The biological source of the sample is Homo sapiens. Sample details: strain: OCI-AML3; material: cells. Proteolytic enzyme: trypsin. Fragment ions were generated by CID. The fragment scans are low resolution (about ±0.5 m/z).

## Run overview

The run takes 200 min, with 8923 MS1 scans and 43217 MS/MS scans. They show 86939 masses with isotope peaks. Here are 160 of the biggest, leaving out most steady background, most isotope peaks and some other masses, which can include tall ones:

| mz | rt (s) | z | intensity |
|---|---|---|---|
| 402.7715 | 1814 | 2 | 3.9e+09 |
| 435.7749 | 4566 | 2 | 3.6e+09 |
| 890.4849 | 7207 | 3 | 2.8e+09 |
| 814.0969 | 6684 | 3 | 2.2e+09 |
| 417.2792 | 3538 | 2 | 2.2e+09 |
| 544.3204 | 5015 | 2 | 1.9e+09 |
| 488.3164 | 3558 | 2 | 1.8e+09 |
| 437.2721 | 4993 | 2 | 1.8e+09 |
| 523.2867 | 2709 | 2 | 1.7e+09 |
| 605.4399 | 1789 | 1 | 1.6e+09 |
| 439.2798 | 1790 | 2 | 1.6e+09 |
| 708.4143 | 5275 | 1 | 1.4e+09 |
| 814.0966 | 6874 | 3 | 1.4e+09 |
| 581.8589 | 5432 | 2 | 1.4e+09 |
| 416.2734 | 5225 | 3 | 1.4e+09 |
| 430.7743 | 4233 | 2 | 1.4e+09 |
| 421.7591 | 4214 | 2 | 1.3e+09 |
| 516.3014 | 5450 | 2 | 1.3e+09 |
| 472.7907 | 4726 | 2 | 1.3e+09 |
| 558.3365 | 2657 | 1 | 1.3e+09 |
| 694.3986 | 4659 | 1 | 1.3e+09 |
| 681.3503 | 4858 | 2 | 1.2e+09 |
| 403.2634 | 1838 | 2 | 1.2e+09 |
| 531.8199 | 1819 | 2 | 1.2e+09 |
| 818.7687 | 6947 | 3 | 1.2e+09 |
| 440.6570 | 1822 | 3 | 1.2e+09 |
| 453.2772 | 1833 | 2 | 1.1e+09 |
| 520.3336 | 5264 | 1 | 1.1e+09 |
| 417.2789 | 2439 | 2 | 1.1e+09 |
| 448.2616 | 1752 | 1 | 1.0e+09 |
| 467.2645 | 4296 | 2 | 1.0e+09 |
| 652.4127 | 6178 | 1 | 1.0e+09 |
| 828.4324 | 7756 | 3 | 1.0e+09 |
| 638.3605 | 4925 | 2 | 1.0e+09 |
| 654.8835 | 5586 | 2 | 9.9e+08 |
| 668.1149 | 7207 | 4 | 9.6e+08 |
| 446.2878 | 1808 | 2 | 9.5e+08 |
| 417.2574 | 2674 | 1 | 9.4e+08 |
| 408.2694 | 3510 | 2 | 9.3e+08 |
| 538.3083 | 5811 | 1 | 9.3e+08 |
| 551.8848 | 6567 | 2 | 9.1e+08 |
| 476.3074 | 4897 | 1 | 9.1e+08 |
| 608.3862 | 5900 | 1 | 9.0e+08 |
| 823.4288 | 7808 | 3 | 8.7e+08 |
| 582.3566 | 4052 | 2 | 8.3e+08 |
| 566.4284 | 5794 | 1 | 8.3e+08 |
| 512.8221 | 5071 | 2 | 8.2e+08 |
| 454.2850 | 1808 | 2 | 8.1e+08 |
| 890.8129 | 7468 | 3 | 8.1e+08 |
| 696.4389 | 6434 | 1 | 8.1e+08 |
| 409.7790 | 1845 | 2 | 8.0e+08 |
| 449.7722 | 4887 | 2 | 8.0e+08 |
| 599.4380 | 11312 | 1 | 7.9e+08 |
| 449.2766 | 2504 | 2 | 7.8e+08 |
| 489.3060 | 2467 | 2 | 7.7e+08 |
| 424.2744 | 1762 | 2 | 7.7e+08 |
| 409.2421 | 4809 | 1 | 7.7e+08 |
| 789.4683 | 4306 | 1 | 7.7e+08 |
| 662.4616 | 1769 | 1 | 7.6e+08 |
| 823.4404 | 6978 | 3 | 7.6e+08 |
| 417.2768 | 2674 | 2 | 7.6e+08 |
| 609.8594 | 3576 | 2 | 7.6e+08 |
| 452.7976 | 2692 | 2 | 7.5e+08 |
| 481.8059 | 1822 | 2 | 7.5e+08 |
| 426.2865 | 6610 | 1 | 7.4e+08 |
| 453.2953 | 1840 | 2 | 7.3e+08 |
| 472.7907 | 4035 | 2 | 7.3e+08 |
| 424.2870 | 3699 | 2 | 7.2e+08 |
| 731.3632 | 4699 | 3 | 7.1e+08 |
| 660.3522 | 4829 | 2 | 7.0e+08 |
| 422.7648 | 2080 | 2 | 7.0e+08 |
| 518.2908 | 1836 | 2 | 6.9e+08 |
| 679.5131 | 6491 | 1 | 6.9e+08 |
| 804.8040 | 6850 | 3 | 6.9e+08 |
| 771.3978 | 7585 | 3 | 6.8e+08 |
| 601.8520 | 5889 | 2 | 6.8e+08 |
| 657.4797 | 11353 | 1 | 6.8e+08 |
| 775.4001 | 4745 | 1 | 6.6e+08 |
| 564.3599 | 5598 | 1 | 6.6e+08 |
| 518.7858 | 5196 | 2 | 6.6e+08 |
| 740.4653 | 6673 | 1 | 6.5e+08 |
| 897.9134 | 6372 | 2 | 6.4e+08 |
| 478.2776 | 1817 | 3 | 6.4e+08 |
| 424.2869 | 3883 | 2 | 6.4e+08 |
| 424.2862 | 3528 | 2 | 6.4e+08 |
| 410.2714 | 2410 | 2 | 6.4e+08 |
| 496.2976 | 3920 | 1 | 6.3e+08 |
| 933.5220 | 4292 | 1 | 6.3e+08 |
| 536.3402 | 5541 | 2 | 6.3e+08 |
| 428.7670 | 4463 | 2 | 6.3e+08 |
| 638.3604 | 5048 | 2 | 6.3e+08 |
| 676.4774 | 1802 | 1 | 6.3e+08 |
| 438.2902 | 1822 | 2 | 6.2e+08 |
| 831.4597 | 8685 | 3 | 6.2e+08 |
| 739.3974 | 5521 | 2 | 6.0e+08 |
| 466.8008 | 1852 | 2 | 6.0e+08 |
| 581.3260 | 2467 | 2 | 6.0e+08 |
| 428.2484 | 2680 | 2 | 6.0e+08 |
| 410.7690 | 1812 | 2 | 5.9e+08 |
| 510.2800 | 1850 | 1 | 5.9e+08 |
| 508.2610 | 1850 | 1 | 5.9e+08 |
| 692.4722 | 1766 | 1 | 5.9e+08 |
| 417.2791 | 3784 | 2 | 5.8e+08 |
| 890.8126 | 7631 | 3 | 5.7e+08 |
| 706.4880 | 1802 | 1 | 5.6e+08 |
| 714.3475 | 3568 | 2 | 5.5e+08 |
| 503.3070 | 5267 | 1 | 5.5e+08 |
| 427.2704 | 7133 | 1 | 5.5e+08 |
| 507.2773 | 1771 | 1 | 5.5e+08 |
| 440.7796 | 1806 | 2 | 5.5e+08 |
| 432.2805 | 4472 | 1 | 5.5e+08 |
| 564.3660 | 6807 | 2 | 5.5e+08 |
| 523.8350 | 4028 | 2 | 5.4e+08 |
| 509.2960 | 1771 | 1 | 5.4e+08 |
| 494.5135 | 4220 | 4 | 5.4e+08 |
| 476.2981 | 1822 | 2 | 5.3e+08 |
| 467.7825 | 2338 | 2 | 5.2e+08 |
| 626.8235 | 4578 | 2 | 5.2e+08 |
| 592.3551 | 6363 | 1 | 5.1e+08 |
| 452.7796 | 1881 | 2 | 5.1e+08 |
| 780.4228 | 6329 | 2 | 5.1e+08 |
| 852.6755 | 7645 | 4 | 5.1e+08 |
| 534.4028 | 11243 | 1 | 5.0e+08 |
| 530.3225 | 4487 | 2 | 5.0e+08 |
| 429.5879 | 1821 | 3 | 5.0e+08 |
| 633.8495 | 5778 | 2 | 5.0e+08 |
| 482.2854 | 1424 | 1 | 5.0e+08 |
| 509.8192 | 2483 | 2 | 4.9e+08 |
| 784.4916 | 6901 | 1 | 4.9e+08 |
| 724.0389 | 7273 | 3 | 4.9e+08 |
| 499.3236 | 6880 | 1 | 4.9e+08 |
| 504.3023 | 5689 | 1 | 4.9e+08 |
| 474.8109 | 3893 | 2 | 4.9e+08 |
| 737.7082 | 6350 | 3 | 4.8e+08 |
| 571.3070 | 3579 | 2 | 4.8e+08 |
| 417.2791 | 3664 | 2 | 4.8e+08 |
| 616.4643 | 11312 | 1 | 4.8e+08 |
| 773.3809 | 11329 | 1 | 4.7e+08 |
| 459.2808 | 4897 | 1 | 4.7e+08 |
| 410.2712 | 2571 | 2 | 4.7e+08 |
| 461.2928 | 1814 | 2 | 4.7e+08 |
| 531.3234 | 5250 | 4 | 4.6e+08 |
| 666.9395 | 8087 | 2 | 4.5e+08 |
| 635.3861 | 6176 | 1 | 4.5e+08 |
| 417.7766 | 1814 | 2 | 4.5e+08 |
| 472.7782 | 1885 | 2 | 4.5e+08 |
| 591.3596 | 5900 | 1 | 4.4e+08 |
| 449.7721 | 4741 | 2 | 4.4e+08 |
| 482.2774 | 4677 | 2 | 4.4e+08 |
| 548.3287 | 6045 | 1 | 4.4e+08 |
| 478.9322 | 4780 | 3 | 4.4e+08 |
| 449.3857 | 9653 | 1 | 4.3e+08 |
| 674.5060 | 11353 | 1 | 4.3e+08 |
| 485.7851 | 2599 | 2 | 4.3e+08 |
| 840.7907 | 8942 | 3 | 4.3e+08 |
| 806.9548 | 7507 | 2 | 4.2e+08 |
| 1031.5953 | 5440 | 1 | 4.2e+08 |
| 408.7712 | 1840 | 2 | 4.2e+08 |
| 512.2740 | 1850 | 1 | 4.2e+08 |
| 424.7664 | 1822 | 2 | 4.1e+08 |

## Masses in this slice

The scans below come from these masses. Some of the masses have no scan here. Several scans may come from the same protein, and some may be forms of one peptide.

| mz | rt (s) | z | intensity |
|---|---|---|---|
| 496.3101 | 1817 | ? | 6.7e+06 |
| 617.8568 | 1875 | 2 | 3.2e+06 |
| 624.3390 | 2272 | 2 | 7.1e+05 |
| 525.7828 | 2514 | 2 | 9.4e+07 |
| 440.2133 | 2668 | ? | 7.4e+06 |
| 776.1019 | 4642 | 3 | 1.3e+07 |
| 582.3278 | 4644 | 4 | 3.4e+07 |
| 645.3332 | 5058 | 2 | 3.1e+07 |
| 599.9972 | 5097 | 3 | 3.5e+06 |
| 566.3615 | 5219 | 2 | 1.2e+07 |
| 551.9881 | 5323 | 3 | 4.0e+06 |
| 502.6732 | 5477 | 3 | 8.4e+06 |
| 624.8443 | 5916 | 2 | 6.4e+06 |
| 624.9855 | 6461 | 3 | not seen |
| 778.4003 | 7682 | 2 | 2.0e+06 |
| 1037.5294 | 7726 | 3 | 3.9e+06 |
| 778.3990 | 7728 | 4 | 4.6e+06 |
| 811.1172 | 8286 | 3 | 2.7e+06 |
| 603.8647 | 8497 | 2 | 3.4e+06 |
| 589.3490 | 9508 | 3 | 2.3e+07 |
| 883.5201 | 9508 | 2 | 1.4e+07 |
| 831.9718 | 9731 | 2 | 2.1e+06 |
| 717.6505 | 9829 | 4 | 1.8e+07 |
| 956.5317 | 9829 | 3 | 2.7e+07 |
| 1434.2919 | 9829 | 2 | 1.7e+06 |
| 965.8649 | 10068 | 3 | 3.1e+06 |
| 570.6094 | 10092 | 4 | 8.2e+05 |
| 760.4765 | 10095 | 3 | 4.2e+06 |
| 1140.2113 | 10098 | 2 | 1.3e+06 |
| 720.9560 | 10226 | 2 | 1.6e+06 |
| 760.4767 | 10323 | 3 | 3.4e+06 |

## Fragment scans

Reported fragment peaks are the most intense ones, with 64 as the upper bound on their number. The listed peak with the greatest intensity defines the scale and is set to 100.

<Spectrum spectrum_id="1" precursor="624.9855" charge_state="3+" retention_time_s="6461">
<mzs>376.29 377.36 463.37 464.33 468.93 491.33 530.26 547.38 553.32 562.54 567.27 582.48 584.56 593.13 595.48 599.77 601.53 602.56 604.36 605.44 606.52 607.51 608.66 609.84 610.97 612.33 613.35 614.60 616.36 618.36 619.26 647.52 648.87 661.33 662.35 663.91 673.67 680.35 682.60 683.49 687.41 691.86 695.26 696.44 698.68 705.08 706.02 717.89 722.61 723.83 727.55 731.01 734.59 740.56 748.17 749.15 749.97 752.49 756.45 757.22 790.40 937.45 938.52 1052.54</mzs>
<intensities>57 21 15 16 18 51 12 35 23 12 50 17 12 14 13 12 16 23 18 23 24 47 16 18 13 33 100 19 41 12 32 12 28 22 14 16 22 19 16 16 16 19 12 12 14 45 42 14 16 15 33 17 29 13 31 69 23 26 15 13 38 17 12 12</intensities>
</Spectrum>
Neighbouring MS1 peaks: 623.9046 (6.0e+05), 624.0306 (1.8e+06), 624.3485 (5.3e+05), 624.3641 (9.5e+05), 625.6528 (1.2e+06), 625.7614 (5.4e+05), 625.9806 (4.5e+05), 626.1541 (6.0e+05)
Peak assignments: 376.29 is y1 +K[TMT6plex] | 491.33 is y2 +D | 468.93 is y6++ | 661.33 is b4 | 790.40 is b5 +E | 937.45 is b6 +F | 1052.54 is b7 +D | 584.56 is b8++ +D | 691.86 is b10++ +SQ | 749.15 is b11++ +D | 938.52 is b6 M+1
Putative IDs:
* [TMT6plex]-AFNVEFDDSQDK[TMT6plex] [confident]
From: Carbonic anhydrase 2 (CA2, P00918)

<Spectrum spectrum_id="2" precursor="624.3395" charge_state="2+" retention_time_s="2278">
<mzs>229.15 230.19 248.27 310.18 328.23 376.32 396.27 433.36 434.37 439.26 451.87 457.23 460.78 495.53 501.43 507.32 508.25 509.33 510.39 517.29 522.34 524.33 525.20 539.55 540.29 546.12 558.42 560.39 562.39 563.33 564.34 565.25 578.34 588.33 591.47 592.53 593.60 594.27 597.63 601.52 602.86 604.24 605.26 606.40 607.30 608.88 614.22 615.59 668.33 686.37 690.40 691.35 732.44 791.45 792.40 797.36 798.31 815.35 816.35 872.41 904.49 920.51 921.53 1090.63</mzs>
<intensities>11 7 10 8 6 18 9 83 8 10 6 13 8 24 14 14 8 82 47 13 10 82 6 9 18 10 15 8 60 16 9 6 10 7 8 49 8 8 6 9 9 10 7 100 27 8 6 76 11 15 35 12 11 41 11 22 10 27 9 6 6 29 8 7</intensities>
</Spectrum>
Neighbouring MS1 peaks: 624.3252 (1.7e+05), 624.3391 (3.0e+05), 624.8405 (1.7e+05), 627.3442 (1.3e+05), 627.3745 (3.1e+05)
Peak assignments: 376.32 is y1 +K[TMT6plex] | 433.36 is y2 +G | 562.39 is y3 +E | 690.40 is y4 +Q | 791.45 is y5 +T | 396.27 is y5++ | 920.51 is y6 +E | 460.78 is y6++ | 229.15 is b2 +EV | 328.23 is b3 +V | 457.23 is b4 +E | 558.42 is b5 +T | 686.37 is b6 +Q | 815.35 is b7 +E | 872.41 is b8 +G | 451.87 is y6-H2O++ | 310.18 is b3-H2O | 439.26 is b4-H2O | 540.29 is b5-H2O | 668.33 is b6-H2O | 797.36 is b7-H2O | 615.59 is precursor-H2O++ | 434.37 is y2 M+1 | 563.33 is y3 M+1 | 691.35 is y4 M+1 | 792.40 is y5 M+1 | 798.31 is b7-H2O M+1 | 816.35 is b7 M+1 | 921.53 is y6 M+1
Putative IDs:
* EVVETQEGK[TMT6plex] [confident]
From: Large ribosomal subunit protein mL66 (MRPS18A, Q9NVS2)

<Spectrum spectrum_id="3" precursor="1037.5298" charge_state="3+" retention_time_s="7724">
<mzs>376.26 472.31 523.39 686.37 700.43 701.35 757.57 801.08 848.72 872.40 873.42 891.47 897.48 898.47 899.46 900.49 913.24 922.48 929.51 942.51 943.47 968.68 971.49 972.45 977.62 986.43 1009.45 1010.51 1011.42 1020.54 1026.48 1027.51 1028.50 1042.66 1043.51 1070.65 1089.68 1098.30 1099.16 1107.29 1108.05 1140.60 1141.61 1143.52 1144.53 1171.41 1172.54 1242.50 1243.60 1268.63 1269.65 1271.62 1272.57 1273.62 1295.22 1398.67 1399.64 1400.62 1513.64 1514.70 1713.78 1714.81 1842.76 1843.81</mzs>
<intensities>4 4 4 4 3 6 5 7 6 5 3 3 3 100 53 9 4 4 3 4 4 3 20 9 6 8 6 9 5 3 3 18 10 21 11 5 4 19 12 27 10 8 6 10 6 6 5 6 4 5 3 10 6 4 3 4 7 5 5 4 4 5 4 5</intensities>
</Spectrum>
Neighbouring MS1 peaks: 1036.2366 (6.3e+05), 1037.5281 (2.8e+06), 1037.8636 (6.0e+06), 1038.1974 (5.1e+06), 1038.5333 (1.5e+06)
Peak assignments: 376.26 is y1 +K[TMT6plex] | 523.39 is y2 +F | 686.37 is y3 +Y | 898.47 is y5 +PD | 1027.51 is y6 +E | 1140.60 is y7 +L | 1268.63 is y8 +Q | 1070.65 is y16++ | 472.31 is b2 +[TMT6plex]-IE | 701.35 is b5 +GGN[Deamidated] | 872.40 is b7 +GN | 971.49 is b8 +V | 1143.52 is b10 +AT | 1271.62 is b11 +Q | 1399.64 is b12 +Q | 700.43 is b12++ | 1513.64 is b13 +N | 757.57 is b13++ | 801.08 is b14++ +S | 1713.78 is b15 +L | 1842.76 is b16 +E | 986.43 is b17++ +Q | 1107.29 is b19++ +LE | 1009.45 is y6-H2O | 1010.51 is y6-NH3 | 1098.30 is b19-H2O++ | 943.47 is a8 | 1042.66 is b18++ or b9 | 873.42 is b7 M+1 | 899.46 is y5 M+1 | 972.45 is b8 M+1 | 1011.42 is y6-NH3 M+1 | 1028.50 is y6 M+1 | 1141.61 is y7 M+1 | 1144.53 is b10 M+1 | 1269.65 is y8 M+1 | 1272.57 is b11 M+1 | 1400.62 is b12 M+1 | 1514.70 is b13 M+1 | 1714.81 is b15 M+1 | 1843.81 is b16 M+1
Putative IDs:
* [TMT6plex]-IEGGN[Deamidated]GNVATQQNSLEQLEPDYFK[TMT6plex] [probable]
From: Receptor-binding cancer antigen expressed on SiSo cells (EBAG9, O00559)

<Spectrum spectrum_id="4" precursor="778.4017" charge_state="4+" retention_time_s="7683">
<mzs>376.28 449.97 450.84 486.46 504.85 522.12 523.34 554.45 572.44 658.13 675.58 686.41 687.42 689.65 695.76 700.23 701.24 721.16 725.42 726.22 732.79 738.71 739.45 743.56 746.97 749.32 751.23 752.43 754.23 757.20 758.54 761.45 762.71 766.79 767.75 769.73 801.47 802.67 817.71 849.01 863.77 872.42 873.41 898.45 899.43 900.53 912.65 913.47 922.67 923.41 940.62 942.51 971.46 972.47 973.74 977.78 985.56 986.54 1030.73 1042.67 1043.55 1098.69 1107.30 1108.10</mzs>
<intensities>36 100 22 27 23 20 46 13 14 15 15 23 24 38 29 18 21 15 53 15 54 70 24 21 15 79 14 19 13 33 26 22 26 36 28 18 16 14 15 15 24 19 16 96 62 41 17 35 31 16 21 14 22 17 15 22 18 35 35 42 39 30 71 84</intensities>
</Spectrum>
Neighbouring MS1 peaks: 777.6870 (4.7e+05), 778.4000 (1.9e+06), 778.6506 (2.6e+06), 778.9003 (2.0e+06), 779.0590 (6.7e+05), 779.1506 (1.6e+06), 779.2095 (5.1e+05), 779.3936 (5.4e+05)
The same neutral mass as scan 3, at another charge. The peaks in common include that scan's b7, b8, b13++, b19++, y1, y2, y3 and y5.
Peak assignments: 376.28 is y1 +K[TMT6plex] | 523.34 is y2 +F | 686.41 is y3 +Y | 801.47 is y4 +D | 898.45 is y5 +P | 449.97 is y5++ | 701.24 is b5 | 758.54 is b6 +G | 872.42 is b7 +N | 971.46 is b8 +V | 757.20 is b13++ | 1107.30 is b19++ | 1042.67 is b18++ or b9 | 899.43 is y5 M+1 | 972.47 is b8 M+1
Putative IDs:
* [TMT6plex]-IEGGN[Deamidated]GNVATQQNSLEQLEPDYFK[TMT6plex] [probable]
From: Receptor-binding cancer antigen expressed on SiSo cells (EBAG9, O00559)

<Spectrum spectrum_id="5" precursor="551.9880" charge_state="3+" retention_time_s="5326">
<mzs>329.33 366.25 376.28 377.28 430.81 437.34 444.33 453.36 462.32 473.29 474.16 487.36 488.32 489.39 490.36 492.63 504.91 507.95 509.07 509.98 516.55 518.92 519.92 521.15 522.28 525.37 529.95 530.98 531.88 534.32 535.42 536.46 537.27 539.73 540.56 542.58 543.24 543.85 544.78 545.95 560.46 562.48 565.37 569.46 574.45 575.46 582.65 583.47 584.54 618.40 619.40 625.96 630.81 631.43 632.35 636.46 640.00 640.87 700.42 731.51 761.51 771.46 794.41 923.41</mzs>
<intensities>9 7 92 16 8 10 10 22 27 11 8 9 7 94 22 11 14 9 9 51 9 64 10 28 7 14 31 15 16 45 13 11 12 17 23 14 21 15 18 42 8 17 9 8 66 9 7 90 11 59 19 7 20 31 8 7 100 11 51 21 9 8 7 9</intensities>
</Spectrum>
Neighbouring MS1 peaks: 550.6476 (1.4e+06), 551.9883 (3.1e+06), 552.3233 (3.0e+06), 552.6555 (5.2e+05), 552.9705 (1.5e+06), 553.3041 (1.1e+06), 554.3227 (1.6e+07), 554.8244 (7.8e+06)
Peak assignments: 376.28 is y1 +K[TMT6plex] | 489.39 is y2 +L | 618.40 is y3 +E | 731.51 is y4 +L | 366.25 is y4++ | 430.81 is y5++ +E | 509.98 is y7++ +GT | 636.46 is b3 +YK[TMT6plex]D | 794.41 is b5 +GT | 923.41 is b6 +E | 462.32 is b6++ | 518.92 is b7++ +L | 583.47 is b8++ +E | 640.00 is b9++ +L | 453.36 is b6-H2O++ | 574.45 is b8-H2O++ | 545.95 is precursor-H2O+++ | 377.28 is y1 M+1 | 490.36 is y2 M+1 | 619.40 is y3 M+1
Putative IDs:
* YK[TMT6plex]DGTELELK[TMT6plex] [confident]
From: Delta(14)-sterol reductase LBR (LBR, Q14739)

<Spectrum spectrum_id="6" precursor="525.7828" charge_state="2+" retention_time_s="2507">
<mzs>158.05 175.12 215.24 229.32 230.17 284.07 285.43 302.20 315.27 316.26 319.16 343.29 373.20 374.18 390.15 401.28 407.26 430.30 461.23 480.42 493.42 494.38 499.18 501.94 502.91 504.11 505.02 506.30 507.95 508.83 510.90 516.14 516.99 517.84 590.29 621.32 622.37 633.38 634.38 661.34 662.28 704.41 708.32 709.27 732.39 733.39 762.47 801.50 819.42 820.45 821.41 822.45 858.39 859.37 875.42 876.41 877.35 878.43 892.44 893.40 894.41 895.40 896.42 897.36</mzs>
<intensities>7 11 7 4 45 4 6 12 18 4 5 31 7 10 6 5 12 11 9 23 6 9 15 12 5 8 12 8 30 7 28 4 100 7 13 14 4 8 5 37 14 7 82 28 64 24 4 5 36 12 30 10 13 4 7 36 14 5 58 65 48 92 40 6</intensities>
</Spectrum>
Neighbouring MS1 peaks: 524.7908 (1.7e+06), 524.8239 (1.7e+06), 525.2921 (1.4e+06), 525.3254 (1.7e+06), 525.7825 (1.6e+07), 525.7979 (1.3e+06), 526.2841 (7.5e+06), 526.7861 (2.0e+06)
Peak assignments: 175.12 is y1 +R | 319.16 is y3 +SG | 708.32 is y6 +M[Oxidation]QN | 343.29 is b1 +[TMT6plex]-L | 732.39 is b4 +M[Oxidation]QN | 819.42 is b5 +S | 876.41 is b6 +G | 158.05 is y1-NH3 | 302.20 is y3-NH3 | 801.50 is b5-H2O | 858.39 is b6-H2O | 315.27 is a1 | 590.29 is a3 | 704.41 is a4 | 516.99 is precursor-H2O++ | 709.27 is y6 M+1 | 733.39 is b4 M+1 | 820.45 is b5 M+1 | 877.35 is b6 M+1
Putative IDs:
* [TMT6plex]-LM[Oxidation]QNSGR [possible]
* [TMT6plex]-LSQM[Oxidation]NGR [unlikely]
The evidence is split between these peptides.

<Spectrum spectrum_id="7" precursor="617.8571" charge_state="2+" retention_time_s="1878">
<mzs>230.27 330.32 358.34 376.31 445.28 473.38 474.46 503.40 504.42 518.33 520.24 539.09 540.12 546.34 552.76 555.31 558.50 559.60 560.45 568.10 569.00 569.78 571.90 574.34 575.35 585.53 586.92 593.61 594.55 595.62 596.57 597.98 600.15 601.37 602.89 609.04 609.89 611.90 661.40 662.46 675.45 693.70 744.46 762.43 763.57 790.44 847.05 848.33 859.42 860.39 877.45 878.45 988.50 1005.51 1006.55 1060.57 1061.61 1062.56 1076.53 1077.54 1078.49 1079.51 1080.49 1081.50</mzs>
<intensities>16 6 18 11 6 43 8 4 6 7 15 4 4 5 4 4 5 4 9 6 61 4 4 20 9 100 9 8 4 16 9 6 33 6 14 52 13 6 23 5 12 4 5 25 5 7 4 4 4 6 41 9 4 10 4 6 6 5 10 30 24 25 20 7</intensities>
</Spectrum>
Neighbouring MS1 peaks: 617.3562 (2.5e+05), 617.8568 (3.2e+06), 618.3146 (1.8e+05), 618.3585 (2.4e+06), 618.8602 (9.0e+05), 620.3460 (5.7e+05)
Peak assignments: 376.31 is y1 +K[TMT6plex] | 473.38 is y2 +P | 560.45 is y3 +S | 661.40 is y4 +T | 790.44 is y5 +E | 877.45 is y6 +S | 445.28 is b2 +[TMT6plex]-QS | 574.34 is b3 +E | 675.45 is b4 +T | 762.43 is b5 +S | 744.46 is b5-H2O | 330.32 is a1 | 546.34 is a3 | 358.34 is b1 or y1-H2O | 609.04 is precursor-H2O++ | 474.46 is y2 M+1 | 575.35 is b3 M+1 | 662.46 is y4 M+1 | 763.57 is b5 M+1 | 878.45 is y6 M+1
Putative IDs:
* [TMT6plex]-QSETSPK[TMT6plex] [confident]
From: Natural killer cell receptor 2B4 (CD244, Q9BZW8)

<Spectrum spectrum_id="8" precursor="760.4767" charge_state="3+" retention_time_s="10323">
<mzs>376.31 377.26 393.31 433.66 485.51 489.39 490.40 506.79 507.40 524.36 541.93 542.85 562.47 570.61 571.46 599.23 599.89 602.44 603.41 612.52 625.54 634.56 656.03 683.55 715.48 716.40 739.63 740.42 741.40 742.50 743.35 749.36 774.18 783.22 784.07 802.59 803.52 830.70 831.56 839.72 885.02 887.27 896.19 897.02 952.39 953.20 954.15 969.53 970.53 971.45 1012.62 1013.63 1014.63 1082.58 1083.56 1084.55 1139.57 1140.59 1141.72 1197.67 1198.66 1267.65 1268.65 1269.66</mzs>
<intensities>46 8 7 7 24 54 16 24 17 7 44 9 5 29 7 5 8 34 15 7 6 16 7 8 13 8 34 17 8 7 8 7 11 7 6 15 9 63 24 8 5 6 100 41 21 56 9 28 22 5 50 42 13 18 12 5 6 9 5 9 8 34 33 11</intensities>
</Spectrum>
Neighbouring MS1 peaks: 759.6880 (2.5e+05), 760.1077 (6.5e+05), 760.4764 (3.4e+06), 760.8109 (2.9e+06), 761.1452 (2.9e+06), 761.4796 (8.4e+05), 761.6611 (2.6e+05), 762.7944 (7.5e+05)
Peak assignments: 376.31 is y1 +K[TMT6plex] | 489.39 is y2 +L | 602.44 is y3 +L | 715.48 is y4 +L | 802.59 is y5 +S | 1012.62 is y7 +PL | 506.79 is y7++ | 1140.59 is y8 +Q | 1197.67 is y9 +G | 599.23 is y9++ | 656.03 is y10++ +I | 612.52 is b4 | 969.53 is b9 | 485.51 is b9++ | 1082.58 is b10 +I | 541.93 is b10++ | 1139.57 is b11 +G | 1267.65 is b12 +Q | 634.56 is b12++ | 739.63 is b14++ +PL | 839.72 is b16++ +SL | 896.19 is b17++ +L | 952.39 is b18++ +L | 625.54 is b12-H2O++ | 830.70 is b16-H2O++ | 377.26 is y1 M+1 | 490.40 is y2 M+1 | 603.41 is y3 M+1 | 716.40 is y4 M+1 | 803.52 is y5 M+1 | 1083.56 is b10 M+1 | 1141.72 is y8 M+1 | 1198.66 is y9 M+1 | 1268.65 is b12 M+1
Putative IDs:
* [TMT6plex]-VAVLGAS[Formyl]GGIGQPLSLLLK[TMT6plex] [probable]
From: Malate dehydrogenase, mitochondrial (MDH2, P40926)

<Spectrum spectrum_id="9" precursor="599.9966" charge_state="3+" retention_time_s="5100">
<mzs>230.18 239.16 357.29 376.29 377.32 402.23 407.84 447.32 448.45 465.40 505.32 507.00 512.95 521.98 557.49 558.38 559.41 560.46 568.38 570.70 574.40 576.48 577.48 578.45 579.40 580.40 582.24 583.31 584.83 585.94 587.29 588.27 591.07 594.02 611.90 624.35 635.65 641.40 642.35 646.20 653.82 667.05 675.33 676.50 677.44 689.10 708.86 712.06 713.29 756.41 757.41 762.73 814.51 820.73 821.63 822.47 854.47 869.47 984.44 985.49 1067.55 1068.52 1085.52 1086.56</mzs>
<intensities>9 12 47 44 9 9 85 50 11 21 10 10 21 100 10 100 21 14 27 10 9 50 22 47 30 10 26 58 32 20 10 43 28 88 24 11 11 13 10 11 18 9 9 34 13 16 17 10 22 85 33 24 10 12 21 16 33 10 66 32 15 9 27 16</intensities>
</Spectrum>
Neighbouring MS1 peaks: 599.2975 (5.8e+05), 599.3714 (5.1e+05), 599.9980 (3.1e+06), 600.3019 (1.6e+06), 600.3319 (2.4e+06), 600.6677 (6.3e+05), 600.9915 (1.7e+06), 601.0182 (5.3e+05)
Peak assignments: 376.29 is y1 +K[TMT6plex] | 447.32 is y2 +A | 576.48 is y3 +T[Formyl] | 713.29 is y4 +H | 357.29 is y4++ | 814.51 is y5 +T | 407.84 is y5++ | 465.40 is y6++ +D | 521.98 is y7++ +I | 641.40 is b4 | 756.41 is b5 +D | 869.47 is b6 +I | 984.44 is b7 +D | 1085.52 is b8 +T | 611.90 is b9++ +H | 676.50 is b10++ +T[Formyl] | 512.95 is y7-H2O++ | 624.35 is b4-NH3 | 1067.55 is b8-H2O | 712.06 is b11++ or y11-H2O++ | 594.02 is precursor-H2O+++ | 377.32 is y1 M+1 | 448.45 is y2 M+1 | 577.48 is y3 M+1 | 757.41 is b5 M+1 | 985.49 is b7 M+1 | 1068.52 is b8-H2O M+1 | 1086.56 is b8 M+1
Putative IDs:
* [TMT6plex]-QSPVDIDTHT[Formyl]AK[TMT6plex] [probable]
From: Carbonic anhydrase 2 (CA2, P00918)

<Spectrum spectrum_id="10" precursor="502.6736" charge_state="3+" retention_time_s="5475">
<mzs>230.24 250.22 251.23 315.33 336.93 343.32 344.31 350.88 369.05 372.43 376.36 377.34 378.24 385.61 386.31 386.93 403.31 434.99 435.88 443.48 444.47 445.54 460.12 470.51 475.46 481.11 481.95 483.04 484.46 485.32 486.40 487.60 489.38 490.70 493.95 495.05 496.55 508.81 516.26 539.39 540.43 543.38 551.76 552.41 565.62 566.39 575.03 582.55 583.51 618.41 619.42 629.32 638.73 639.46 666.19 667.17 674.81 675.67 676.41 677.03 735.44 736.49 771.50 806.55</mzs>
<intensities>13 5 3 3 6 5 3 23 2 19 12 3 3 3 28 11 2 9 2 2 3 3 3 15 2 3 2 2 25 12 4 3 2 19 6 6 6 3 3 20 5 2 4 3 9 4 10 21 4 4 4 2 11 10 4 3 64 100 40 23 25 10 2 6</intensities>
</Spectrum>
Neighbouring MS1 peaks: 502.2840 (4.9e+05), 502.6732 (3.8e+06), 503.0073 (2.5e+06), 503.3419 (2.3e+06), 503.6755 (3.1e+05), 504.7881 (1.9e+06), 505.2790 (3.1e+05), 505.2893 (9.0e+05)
Peak assignments: 376.36 is y1 +K[TMT6plex] | 539.39 is y2 +Y | 735.44 is y4 +PV | 806.55 is y5 +A | 582.55 is y6++ +K[TMT6plex] | 343.32 is b1 +[TMT6plex]-I | 350.88 is b2++ +K[TMT6plex] | 771.50 is b3 +A | 386.31 is b3++ | 434.99 is b4++ +P | 484.46 is b5++ +V | 315.33 is a1 | 377.34 is y1 M+1 | 540.43 is y2 M+1 | 736.49 is y4 M+1
Putative IDs:
* [TMT6plex]-IK[TMT6plex]APVYK[TMT6plex] [confident]
From: Phenylalanine--tRNA ligase beta subunit (FARSB, Q9NSD9)

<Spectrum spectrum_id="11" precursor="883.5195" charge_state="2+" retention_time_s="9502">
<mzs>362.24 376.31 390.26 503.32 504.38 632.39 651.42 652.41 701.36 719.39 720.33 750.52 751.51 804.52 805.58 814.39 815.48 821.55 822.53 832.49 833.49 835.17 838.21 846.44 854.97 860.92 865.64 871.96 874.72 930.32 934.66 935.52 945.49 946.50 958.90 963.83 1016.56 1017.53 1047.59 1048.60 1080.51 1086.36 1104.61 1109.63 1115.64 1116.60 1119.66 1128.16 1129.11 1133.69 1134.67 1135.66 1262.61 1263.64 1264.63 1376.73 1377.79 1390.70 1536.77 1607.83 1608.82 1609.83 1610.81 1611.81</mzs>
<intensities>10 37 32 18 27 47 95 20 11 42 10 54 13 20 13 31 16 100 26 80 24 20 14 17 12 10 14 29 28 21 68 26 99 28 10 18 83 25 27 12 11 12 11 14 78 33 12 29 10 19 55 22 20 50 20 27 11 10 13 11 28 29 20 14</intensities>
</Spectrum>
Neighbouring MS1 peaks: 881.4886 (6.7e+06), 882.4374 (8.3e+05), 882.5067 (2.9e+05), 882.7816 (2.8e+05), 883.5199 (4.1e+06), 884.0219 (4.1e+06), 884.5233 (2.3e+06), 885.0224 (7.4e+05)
Peak assignments: 376.31 is y1 +K[TMT6plex] | 504.38 is y2 +Q | 651.42 is y3 +F | 750.52 is y4 +V | 821.55 is y5 +A | 934.66 is y6 +I | 1047.59 is y7 +L | 1134.67 is y8 +S | 1263.64 is y9 +E | 1376.73 is y10 +I | 390.26 is b1 +[TMT6plex]-C[Carbamidomethyl] | 503.32 is b2 +I | 632.39 is b3 +E | 719.39 is b4 +S | 832.49 is b5 +L | 945.49 is b6 +I | 1016.56 is b7 +A | 1115.64 is b8 +V | 1262.61 is b9 +F | 1390.70 is b10 +Q | 701.36 is b4-H2O | 814.39 is b5-H2O | 362.24 is a1 | 804.52 is y5-NH3 or a5 | 874.72 is precursor-H2O++ | 652.41 is y3 M+1 | 720.33 is b4 M+1 | 751.51 is y4 M+1 | 815.48 is b5-H2O M+1 | 822.53 is y5 M+1 | 833.49 is b5 M+1 | 935.52 is y6 M+1 | 946.50 is b6 M+1 | 1017.53 is b7 M+1 | 1048.60 is y7 M+1 | 1116.60 is b8 M+1 | 1135.66 is y8 M+1 | 1264.63 is y9 M+1 | 1377.79 is y10 M+1
Putative IDs:
* [TMT6plex]-C[Carbamidomethyl]IESLIAVFQK[TMT6plex] [confident]
From: Protein S100-A11 (S100A11, P31949)

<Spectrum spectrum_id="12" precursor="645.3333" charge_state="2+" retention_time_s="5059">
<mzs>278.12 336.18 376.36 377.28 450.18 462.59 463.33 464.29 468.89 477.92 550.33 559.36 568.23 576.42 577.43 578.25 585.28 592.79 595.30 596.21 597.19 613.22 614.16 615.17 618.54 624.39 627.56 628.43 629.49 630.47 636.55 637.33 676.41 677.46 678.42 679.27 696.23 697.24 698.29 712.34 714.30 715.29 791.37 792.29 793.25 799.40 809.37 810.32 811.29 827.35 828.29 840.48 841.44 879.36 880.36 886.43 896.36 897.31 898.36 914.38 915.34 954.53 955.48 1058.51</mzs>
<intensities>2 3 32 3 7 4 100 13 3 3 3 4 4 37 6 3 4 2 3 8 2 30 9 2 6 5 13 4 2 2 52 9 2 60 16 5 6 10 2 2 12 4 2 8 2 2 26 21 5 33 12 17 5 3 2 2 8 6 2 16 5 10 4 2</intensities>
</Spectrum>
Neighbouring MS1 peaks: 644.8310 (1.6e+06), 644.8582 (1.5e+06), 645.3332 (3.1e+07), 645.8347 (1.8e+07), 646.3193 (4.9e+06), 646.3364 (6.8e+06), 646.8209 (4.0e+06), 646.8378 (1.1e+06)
Peak assignments: 376.36 is y1 +K[TMT6plex] | 463.33 is y2 +S | 576.42 is y3 +L | 677.46 is y4 +T | 840.48 is y5 +Y | 954.53 is y6 +N | 477.92 is y6++ | 336.18 is b3 +DGY | 450.18 is b4 +N | 613.22 is b5 +Y | 714.30 is b6 +T | 827.35 is b7 +L | 914.38 is b8 +S | 595.30 is b5-H2O | 596.21 is b5-NH3 | 696.23 is b6-H2O | 697.24 is b6-NH3 | 809.37 is b7-H2O | 896.36 is b8-H2O | 585.28 is a5 | 799.40 is a7 | 636.55 is precursor-H2O++ | 377.28 is y1 M+1 | 464.29 is y2 M+1 | 577.43 is y3 M+1 | 597.19 is b5-NH3 M+1 | 614.16 is b5 M+1 | 678.42 is y4 M+1 | 698.29 is b6-NH3 M+1 | 715.29 is b6 M+1 | 828.29 is b7 M+1 | 841.44 is y5 M+1 | 915.34 is b8 M+1 | 955.48 is y6 M+1
Putative IDs:
* DGYNYTLSK[TMT6plex] [confident]
From: Protein S100-A11 (S100A11, P31949)

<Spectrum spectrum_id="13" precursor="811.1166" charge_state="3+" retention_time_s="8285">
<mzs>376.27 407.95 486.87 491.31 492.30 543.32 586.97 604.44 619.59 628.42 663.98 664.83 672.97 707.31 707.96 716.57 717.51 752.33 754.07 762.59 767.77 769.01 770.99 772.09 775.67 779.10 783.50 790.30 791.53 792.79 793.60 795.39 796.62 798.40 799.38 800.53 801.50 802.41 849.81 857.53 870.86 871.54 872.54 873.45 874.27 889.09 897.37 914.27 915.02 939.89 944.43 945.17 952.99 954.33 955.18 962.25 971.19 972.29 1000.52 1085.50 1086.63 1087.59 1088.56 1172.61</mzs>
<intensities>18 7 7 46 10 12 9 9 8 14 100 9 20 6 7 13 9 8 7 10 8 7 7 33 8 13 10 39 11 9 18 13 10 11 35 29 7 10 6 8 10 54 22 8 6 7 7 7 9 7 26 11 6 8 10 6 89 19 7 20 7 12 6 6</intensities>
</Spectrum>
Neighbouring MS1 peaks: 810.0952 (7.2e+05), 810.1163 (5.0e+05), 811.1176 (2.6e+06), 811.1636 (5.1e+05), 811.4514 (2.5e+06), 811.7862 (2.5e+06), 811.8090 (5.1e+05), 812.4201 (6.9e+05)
Peak assignments: 376.27 is y1 +K[TMT6plex] | 491.31 is y2 +D | 604.44 is y3 +I | 407.95 is y5++ +PL | 871.54 is y6 +G | 1000.52 is y7 +E | 1087.59 is y8 +S | 873.45 is b6 | 1085.50 is b8 +VL | 1172.61 is b9 +S | 586.97 is b9++ | 672.97 is b11++ +TA | 716.57 is b12++ +S | 971.19 is b17++ | 770.99 is y13-H2O++ | 628.42 is b10-H2O++ | 663.98 is b11-H2O++ | 707.31 is b12-H2O++ | 772.09 is b13-H2O++ | 944.43 is y16++ or a7 | 492.30 is y2 M+1 | 872.54 is y6 M+1 | 1086.63 is b8 M+1 | 1088.56 is y8 M+1
Putative IDs:
* [TMT6plex]-EEGLSQVLSTASEGPLIDK[TMT6plex] [confident]
From: Protein angel homolog 1 (ANGEL1, Q9UNK9)

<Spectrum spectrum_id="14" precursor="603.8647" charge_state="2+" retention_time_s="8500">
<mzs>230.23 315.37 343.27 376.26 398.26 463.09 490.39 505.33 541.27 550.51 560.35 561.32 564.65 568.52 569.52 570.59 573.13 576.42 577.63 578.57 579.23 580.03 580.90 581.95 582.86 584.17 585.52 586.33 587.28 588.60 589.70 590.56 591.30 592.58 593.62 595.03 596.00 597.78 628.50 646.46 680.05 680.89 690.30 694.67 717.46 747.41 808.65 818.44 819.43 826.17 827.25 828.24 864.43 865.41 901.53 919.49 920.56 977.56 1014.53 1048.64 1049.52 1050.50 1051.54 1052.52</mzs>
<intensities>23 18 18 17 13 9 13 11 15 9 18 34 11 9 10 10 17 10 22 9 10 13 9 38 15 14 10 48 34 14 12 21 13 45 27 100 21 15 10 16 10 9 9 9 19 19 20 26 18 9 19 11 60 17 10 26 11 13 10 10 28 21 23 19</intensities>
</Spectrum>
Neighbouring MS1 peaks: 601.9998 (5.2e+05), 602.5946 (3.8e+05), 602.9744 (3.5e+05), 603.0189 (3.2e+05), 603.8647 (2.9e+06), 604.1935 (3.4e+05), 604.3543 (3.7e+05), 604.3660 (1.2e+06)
Peak assignments: 646.46 is y5 | 717.46 is y6 +A | 864.43 is y7 +F | 343.27 is b1 +[TMT6plex]-I | 490.39 is b2 +F | 561.32 is b3 +A | 747.41 is b4 +W | 818.44 is b5 +A | 919.49 is b6 +T | 901.53 is b6-H2O | 1014.53 is b7-H2O | 595.03 is precursor-H2O++ | 865.41 is y7 M+1 | 920.56 is b6 M+1
Putative IDs:
* [TMT6plex]-IFAWATLR [confident]
From: Glycerol-3-phosphate acyltransferase 4 (GPAT4, Q86UL3)

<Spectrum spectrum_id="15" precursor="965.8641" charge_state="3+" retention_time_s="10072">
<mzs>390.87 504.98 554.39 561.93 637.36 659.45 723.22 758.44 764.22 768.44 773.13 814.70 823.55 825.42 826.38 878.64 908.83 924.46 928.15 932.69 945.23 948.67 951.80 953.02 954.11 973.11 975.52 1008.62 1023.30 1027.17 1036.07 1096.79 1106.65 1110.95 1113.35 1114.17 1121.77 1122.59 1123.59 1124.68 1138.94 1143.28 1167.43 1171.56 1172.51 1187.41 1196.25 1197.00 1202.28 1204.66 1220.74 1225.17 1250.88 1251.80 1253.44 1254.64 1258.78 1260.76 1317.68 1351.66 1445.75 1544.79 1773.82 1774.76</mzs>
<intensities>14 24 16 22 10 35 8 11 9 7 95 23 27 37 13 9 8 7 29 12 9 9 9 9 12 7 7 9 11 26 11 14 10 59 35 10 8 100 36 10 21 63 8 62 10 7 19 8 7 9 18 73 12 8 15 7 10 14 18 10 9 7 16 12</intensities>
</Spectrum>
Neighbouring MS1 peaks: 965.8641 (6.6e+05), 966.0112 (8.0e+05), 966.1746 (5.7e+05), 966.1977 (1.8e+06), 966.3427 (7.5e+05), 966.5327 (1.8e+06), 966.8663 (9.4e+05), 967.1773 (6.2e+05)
Peak assignments: 637.36 is y3 +NFK[TMT6plex] | 768.44 is y4 +M | 825.42 is y5 +G | 924.46 is y6 +V | 1122.59 is y8 +PT | 561.93 is y8++ | 1250.88 is y9 +Q | 1351.66 is y10 +T | 1220.74 is y20++ | 975.52 is b7 | 1204.66 is b9 +S[Formyl]N | 1317.68 is b10 +L | 659.45 is b10++ | 1445.75 is b11 +Q | 723.22 is b11++ | 1544.79 is b12 +V | 773.13 is b12++ | 823.55 is b13++ +T | 1773.82 is b14 +Q | 1036.07 is b17++ +PTV | 1260.76 is b21++ | 814.70 is b13-H2O++ | 878.64 is b14-H2O++ | 1027.17 is b17-H2O++ | 1008.62 is y16-H2O++ or y7-NH3 | 826.38 is y5 M+1 | 1123.59 is y8 M+1 | 1774.76 is b14 M+1
Putative IDs:
* [TMT6plex]-LLDFGSLS[Formyl]NLQVTQPTVGMNFK[TMT6plex] [likely]
* [TMT6plex]-LLDFGS[Formyl]LSNLQVTQPTVGMNFK[TMT6plex] [unlikely]
The peaks do not settle the modification site.
From: Small ribosomal subunit protein eS17 (RPS17, P08708)

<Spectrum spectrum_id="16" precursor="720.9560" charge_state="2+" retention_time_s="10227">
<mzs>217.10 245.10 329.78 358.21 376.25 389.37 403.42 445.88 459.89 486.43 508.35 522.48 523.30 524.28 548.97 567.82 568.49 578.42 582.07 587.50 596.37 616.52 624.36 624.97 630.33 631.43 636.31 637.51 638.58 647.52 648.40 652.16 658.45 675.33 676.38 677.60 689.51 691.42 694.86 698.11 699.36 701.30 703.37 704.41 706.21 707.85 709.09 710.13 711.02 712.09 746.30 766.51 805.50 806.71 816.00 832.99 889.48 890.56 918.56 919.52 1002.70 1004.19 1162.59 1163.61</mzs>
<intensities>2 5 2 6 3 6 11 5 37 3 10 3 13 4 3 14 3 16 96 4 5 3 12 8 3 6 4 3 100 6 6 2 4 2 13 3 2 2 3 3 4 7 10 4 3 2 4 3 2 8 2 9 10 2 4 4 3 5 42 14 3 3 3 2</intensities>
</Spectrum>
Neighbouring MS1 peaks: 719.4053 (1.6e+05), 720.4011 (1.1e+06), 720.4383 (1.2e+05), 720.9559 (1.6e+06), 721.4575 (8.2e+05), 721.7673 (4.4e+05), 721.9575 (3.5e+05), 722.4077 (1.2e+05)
Peak assignments: 523.30 is y4 | 636.31 is y5 +L | 587.50 is b1 +[TMT6plex]-K[TMT6plex] | 658.45 is b2 +A | 805.50 is b3 +F | 918.56 is b4 +L | 459.89 is b4++ | 508.35 is b5++ +P | 1162.59 is b6 +F | 582.07 is b6++ | 638.58 is b7++ +L | 630.33 is a2 | 712.09 is precursor-H2O++ | 524.28 is y4 M+1 | 919.52 is b4 M+1 | 1163.61 is b6 M+1
Putative IDs:
* [TMT6plex]-K[TMT6plex]AFLPFLF [confident]
From: Polyprenal reductase (SRD5A3, Q9H8P0)

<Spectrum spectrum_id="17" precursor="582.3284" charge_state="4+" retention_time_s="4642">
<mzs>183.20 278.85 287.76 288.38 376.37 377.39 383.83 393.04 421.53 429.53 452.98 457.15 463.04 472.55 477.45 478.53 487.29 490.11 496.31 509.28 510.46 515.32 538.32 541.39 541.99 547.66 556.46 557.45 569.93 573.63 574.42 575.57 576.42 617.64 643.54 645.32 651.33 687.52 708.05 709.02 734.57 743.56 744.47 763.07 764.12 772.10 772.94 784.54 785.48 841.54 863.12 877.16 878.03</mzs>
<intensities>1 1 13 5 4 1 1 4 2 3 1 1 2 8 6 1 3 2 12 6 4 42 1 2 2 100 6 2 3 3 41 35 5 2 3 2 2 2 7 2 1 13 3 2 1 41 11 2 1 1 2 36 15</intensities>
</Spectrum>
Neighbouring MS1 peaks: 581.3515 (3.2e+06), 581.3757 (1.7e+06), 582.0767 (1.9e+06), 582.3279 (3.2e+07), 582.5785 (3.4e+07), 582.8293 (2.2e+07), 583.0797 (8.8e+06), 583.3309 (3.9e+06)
Peak assignments: 376.37 is y1 +K[TMT6plex] | 477.45 is y2 +T | 574.42 is y3 +P | 287.76 is y3++ | 784.54 is y5 +PL | 393.04 is y5++ | 643.54 is b7++ | 708.05 is b8++ +E | 743.56 is b9++ +A | 496.31 is b9+++ | 772.10 is b10++ +G | 515.32 is b10+++ | 547.66 is b11+++ +P | 877.16 is b12++ +L | 556.46 is y3-H2O | 763.07 is b10-H2O++ | 377.39 is y1 M+1 | 478.53 is y2 M+1 | 557.45 is y3-H2O M+1 | 785.48 is y5 M+1
Putative IDs:
* [TMT6plex]-SK[TMT6plex]TEDHEEAGPLPTK[TMT6plex] [confident]
From: Transmembrane protein 59 (TMEM59, Q9BXS4)

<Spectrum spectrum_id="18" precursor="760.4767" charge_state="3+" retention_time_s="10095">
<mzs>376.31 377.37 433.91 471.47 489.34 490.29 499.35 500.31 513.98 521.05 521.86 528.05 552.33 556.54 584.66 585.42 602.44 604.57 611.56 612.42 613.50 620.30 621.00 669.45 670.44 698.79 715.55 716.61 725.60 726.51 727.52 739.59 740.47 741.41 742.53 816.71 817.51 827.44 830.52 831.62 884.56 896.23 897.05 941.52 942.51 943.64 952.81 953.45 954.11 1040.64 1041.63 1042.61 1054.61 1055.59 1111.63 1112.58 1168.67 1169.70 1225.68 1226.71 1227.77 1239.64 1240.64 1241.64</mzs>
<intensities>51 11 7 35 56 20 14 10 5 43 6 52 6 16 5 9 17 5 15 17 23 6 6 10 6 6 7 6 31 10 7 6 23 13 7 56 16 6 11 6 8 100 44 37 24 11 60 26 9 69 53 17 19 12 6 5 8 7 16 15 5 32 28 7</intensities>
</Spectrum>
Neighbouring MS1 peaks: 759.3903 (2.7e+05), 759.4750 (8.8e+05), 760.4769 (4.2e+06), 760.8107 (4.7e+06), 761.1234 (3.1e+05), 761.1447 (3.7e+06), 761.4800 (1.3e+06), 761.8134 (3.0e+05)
Same precursor as scan 8, but 4 min earlier. A modification may sit on another residue here, which would move the fragments between the two sites. The peaks in common include that scan's b4, b17++, b18++, y1, y2, y3 and y4.
Peak assignments: 376.31 is y1 +K[TMT6plex] | 489.34 is y2 +L | 602.44 is y3 +L | 715.55 is y4 +L | 830.52 is y5 +S[Formyl] | 943.64 is y6 +L | 1040.64 is y7 +P | 521.05 is y7++ | 1168.67 is y8 +Q | 1225.68 is y9 +G | 613.50 is y9++ | 499.35 is b3 +[TMT6plex]-VAV | 612.42 is b4 +L | 669.45 is b5 +G | 740.47 is b6 +A | 827.44 is b7 +S | 884.56 is b8 +G | 941.52 is b9 +G | 471.47 is b9++ | 1054.61 is b10 +I | 528.05 is b10++ | 1111.63 is b11 +G | 556.54 is b11++ | 1239.64 is b12 +Q | 620.30 is b12++ | 725.60 is b14++ +PL | 896.23 is b17++ +S[Formyl]LL | 952.81 is b18++ +L | 585.42 is y3-NH3 | 604.57 is y9-H2O++ | 611.56 is b12-H2O++ | 377.37 is y1 M+1 | 490.29 is y2 M+1 | 741.41 is b6 M+1 | 831.62 is y5 M+1 | 942.51 is b9 M+1 | 1041.63 is y7 M+1 | 1055.59 is b10 M+1 | 1112.58 is b11 M+1 | 1226.71 is y9 M+1 | 1240.64 is b12 M+1
Putative IDs:
* [TMT6plex]-VAVLGASGGIGQPLS[Formyl]LLLK[TMT6plex] [probable]
From: Malate dehydrogenase, mitochondrial (MDH2, P40926)

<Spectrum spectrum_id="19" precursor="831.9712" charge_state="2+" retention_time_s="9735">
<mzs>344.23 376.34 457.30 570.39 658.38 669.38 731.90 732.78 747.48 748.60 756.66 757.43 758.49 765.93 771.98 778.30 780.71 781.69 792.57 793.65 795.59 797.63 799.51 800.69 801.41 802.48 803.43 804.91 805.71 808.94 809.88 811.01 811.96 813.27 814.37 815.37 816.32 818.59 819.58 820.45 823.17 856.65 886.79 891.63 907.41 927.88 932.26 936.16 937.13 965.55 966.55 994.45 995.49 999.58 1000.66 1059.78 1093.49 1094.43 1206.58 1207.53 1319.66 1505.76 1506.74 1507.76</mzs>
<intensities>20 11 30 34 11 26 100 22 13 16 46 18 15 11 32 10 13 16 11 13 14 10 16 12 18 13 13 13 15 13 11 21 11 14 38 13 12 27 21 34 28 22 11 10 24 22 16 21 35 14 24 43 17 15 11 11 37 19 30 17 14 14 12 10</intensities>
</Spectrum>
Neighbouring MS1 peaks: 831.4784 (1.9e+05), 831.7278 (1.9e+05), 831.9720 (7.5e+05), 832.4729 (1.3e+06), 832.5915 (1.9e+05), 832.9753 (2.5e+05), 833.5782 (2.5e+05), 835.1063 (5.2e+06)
Peak assignments: 907.41 is y7 | 994.45 is y8 +S | 1093.49 is y9 +V | 1206.58 is y10 +L | 1319.66 is y11 +L | 344.23 is b1 +[TMT6plex]-N | 457.30 is b2 +L | 570.39 is b3 +L | 669.38 is b4 +V | 999.58 is b7 +SGW | 823.17 is precursor-H2O++ | 995.49 is y8 M+1 | 1000.66 is b7 M+1 | 1094.43 is y9 M+1 | 1207.53 is y10 M+1
Putative IDs:
* [TMT6plex]-NLLVSGWWGFVR [confident]
From: Delta(14)-sterol reductase LBR (LBR, Q14739)

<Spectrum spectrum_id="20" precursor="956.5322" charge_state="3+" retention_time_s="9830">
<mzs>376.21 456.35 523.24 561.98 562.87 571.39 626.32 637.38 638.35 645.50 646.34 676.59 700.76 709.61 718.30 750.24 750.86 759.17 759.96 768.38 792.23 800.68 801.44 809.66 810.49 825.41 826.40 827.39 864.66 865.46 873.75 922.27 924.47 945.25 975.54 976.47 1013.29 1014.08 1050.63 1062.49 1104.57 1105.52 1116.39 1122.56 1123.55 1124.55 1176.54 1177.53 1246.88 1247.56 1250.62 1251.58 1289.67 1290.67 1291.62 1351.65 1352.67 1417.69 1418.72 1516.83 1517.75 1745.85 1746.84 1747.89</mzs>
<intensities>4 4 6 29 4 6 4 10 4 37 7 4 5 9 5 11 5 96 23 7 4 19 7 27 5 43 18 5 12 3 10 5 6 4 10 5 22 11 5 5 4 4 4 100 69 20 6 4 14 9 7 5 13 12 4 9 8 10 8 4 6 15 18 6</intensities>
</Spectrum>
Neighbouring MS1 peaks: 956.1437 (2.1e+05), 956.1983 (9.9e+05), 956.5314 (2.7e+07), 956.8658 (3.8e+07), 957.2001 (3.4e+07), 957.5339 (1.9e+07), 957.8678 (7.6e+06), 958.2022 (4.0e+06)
Peak assignments: 376.21 is y1 +K[TMT6plex] | 523.24 is y2 +F | 637.38 is y3 +N | 768.38 is y4 +M | 825.41 is y5 +G | 924.47 is y6 +V | 1122.56 is y8 +PT | 561.98 is y8++ | 1250.62 is y9 +Q | 1351.65 is y10 +T | 456.35 is b2 +[TMT6plex]-LL | 571.39 is b3 +D | 718.30 is b4 +F | 975.54 is b7 +GSL | 1062.49 is b8 +S | 1176.54 is b9 +N | 1289.67 is b10 +L | 645.50 is b10++ | 1417.69 is b11 +Q | 709.61 is b11++ | 1516.83 is b12 +V | 759.17 is b12++ | 809.66 is b13++ +T | 1745.85 is b14 +Q | 873.75 is b14++ | 1050.63 is b18++ | 1246.88 is b21++ +MNF | 1104.57 is y8-H2O | 800.68 is b13-H2O++ | 864.66 is b14-H2O++ | 1013.29 is b17-H2O++ | 638.35 is y3 M+1 | 826.40 is y5 M+1 | 976.47 is b7 M+1 | 1123.55 is y8 M+1 | 1177.53 is b9 M+1 | 1251.58 is y9 M+1 | 1290.67 is b10 M+1 | 1352.67 is y10 M+1 | 1418.72 is b11 M+1 | 1746.84 is b14 M+1
Putative IDs:
* [TMT6plex]-LLDFGSLSNLQVTQPTVGMNFK[TMT6plex] [confident]
From: Small ribosomal subunit protein eS17 (RPS17, P08708)

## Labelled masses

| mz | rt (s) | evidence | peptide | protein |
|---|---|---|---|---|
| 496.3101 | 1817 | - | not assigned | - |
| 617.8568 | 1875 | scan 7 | [TMT6plex]-QSETSPK[TMT6plex] | CD244 |
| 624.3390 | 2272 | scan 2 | EVVETQEGK[TMT6plex] | MRPS18A |
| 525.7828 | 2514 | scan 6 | [TMT6plex]-LM[Oxidation]QNSGR (uncertain) | - |
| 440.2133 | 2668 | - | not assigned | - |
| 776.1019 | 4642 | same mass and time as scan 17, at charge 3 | [TMT6plex]-SK[TMT6plex]TEDHEEAGPLPTK[TMT6plex] | TMEM59 |
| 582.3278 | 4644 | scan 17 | [TMT6plex]-SK[TMT6plex]TEDHEEAGPLPTK[TMT6plex] | TMEM59 |
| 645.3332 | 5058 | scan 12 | DGYNYTLSK[TMT6plex] | S100A11 |
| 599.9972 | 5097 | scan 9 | [TMT6plex]-QSPVDIDTHT[Formyl]AK[TMT6plex] | CA2 |
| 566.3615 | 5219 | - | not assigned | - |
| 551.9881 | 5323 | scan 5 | YK[TMT6plex]DGTELELK[TMT6plex] | LBR |
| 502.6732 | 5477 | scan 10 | [TMT6plex]-IK[TMT6plex]APVYK[TMT6plex] | FARSB |
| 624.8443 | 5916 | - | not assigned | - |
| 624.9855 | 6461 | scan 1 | [TMT6plex]-AFNVEFDDSQDK[TMT6plex] | CA2 |
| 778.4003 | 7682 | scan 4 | [TMT6plex]-IEGGN[Deamidated]GNVATQQNSLEQLEPDYFK[TMT6plex] | EBAG9 |
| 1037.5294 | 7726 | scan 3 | [TMT6plex]-IEGGN[Deamidated]GNVATQQNSLEQLEPDYFK[TMT6plex] | EBAG9 |
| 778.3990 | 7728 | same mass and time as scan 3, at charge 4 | [TMT6plex]-IEGGN[Deamidated]GNVATQQNSLEQLEPDYFK[TMT6plex] | EBAG9 |
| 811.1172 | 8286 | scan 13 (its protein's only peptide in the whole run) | [TMT6plex]-EEGLSQVLSTASEGPLIDK[TMT6plex] | ANGEL1 (rests on one peptide) |
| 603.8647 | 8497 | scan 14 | [TMT6plex]-IFAWATLR | GPAT4 |
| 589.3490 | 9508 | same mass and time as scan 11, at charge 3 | [TMT6plex]-C[Carbamidomethyl]IESLIAVFQK[TMT6plex] | S100A11 |
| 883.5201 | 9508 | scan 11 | [TMT6plex]-C[Carbamidomethyl]IESLIAVFQK[TMT6plex] | S100A11 |
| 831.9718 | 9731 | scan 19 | [TMT6plex]-NLLVSGWWGFVR | LBR |
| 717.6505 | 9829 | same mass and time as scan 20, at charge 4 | [TMT6plex]-LLDFGSLSNLQVTQPTVGMNFK[TMT6plex] | RPS17 |
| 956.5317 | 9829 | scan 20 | [TMT6plex]-LLDFGSLSNLQVTQPTVGMNFK[TMT6plex] | RPS17 |
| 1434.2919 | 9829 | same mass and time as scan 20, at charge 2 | [TMT6plex]-LLDFGSLSNLQVTQPTVGMNFK[TMT6plex] | RPS17 |
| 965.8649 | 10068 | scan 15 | [TMT6plex]-LLDFGSLS[Formyl]NLQVTQPTVGMNFK[TMT6plex] (site uncertain) | RPS17 |
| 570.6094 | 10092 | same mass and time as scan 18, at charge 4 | [TMT6plex]-VAVLGASGGIGQPLS[Formyl]LLLK[TMT6plex] | MDH2 |
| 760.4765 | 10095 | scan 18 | [TMT6plex]-VAVLGASGGIGQPLS[Formyl]LLLK[TMT6plex] | MDH2 |
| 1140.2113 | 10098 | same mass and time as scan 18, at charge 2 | [TMT6plex]-VAVLGASGGIGQPLS[Formyl]LLLK[TMT6plex] | MDH2 |
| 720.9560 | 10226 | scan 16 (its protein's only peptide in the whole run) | [TMT6plex]-K[TMT6plex]AFLPFLF | SRD5A3 (rests on one peptide) |
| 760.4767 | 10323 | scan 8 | [TMT6plex]-VAVLGAS[Formyl]GGIGQPLSLLLK[TMT6plex] | MDH2 |

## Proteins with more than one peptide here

- Scans 1 and 9: 2 peptides of Carbonic anhydrase 2 (CA2, P00918). These scans cover residues 28-39 and 65-76 of its 260 residues.
- Scans 5 and 19: 2 peptides of Delta(14)-sterol reductase LBR (LBR, Q14739). These scans cover residues 41-50 and 533-544 of its 615 residues.
- Scans 11 and 12: 2 peptides of Protein S100-A11 (S100A11, P31949). These scans cover residues 13-23 and 28-36 of its 105 residues.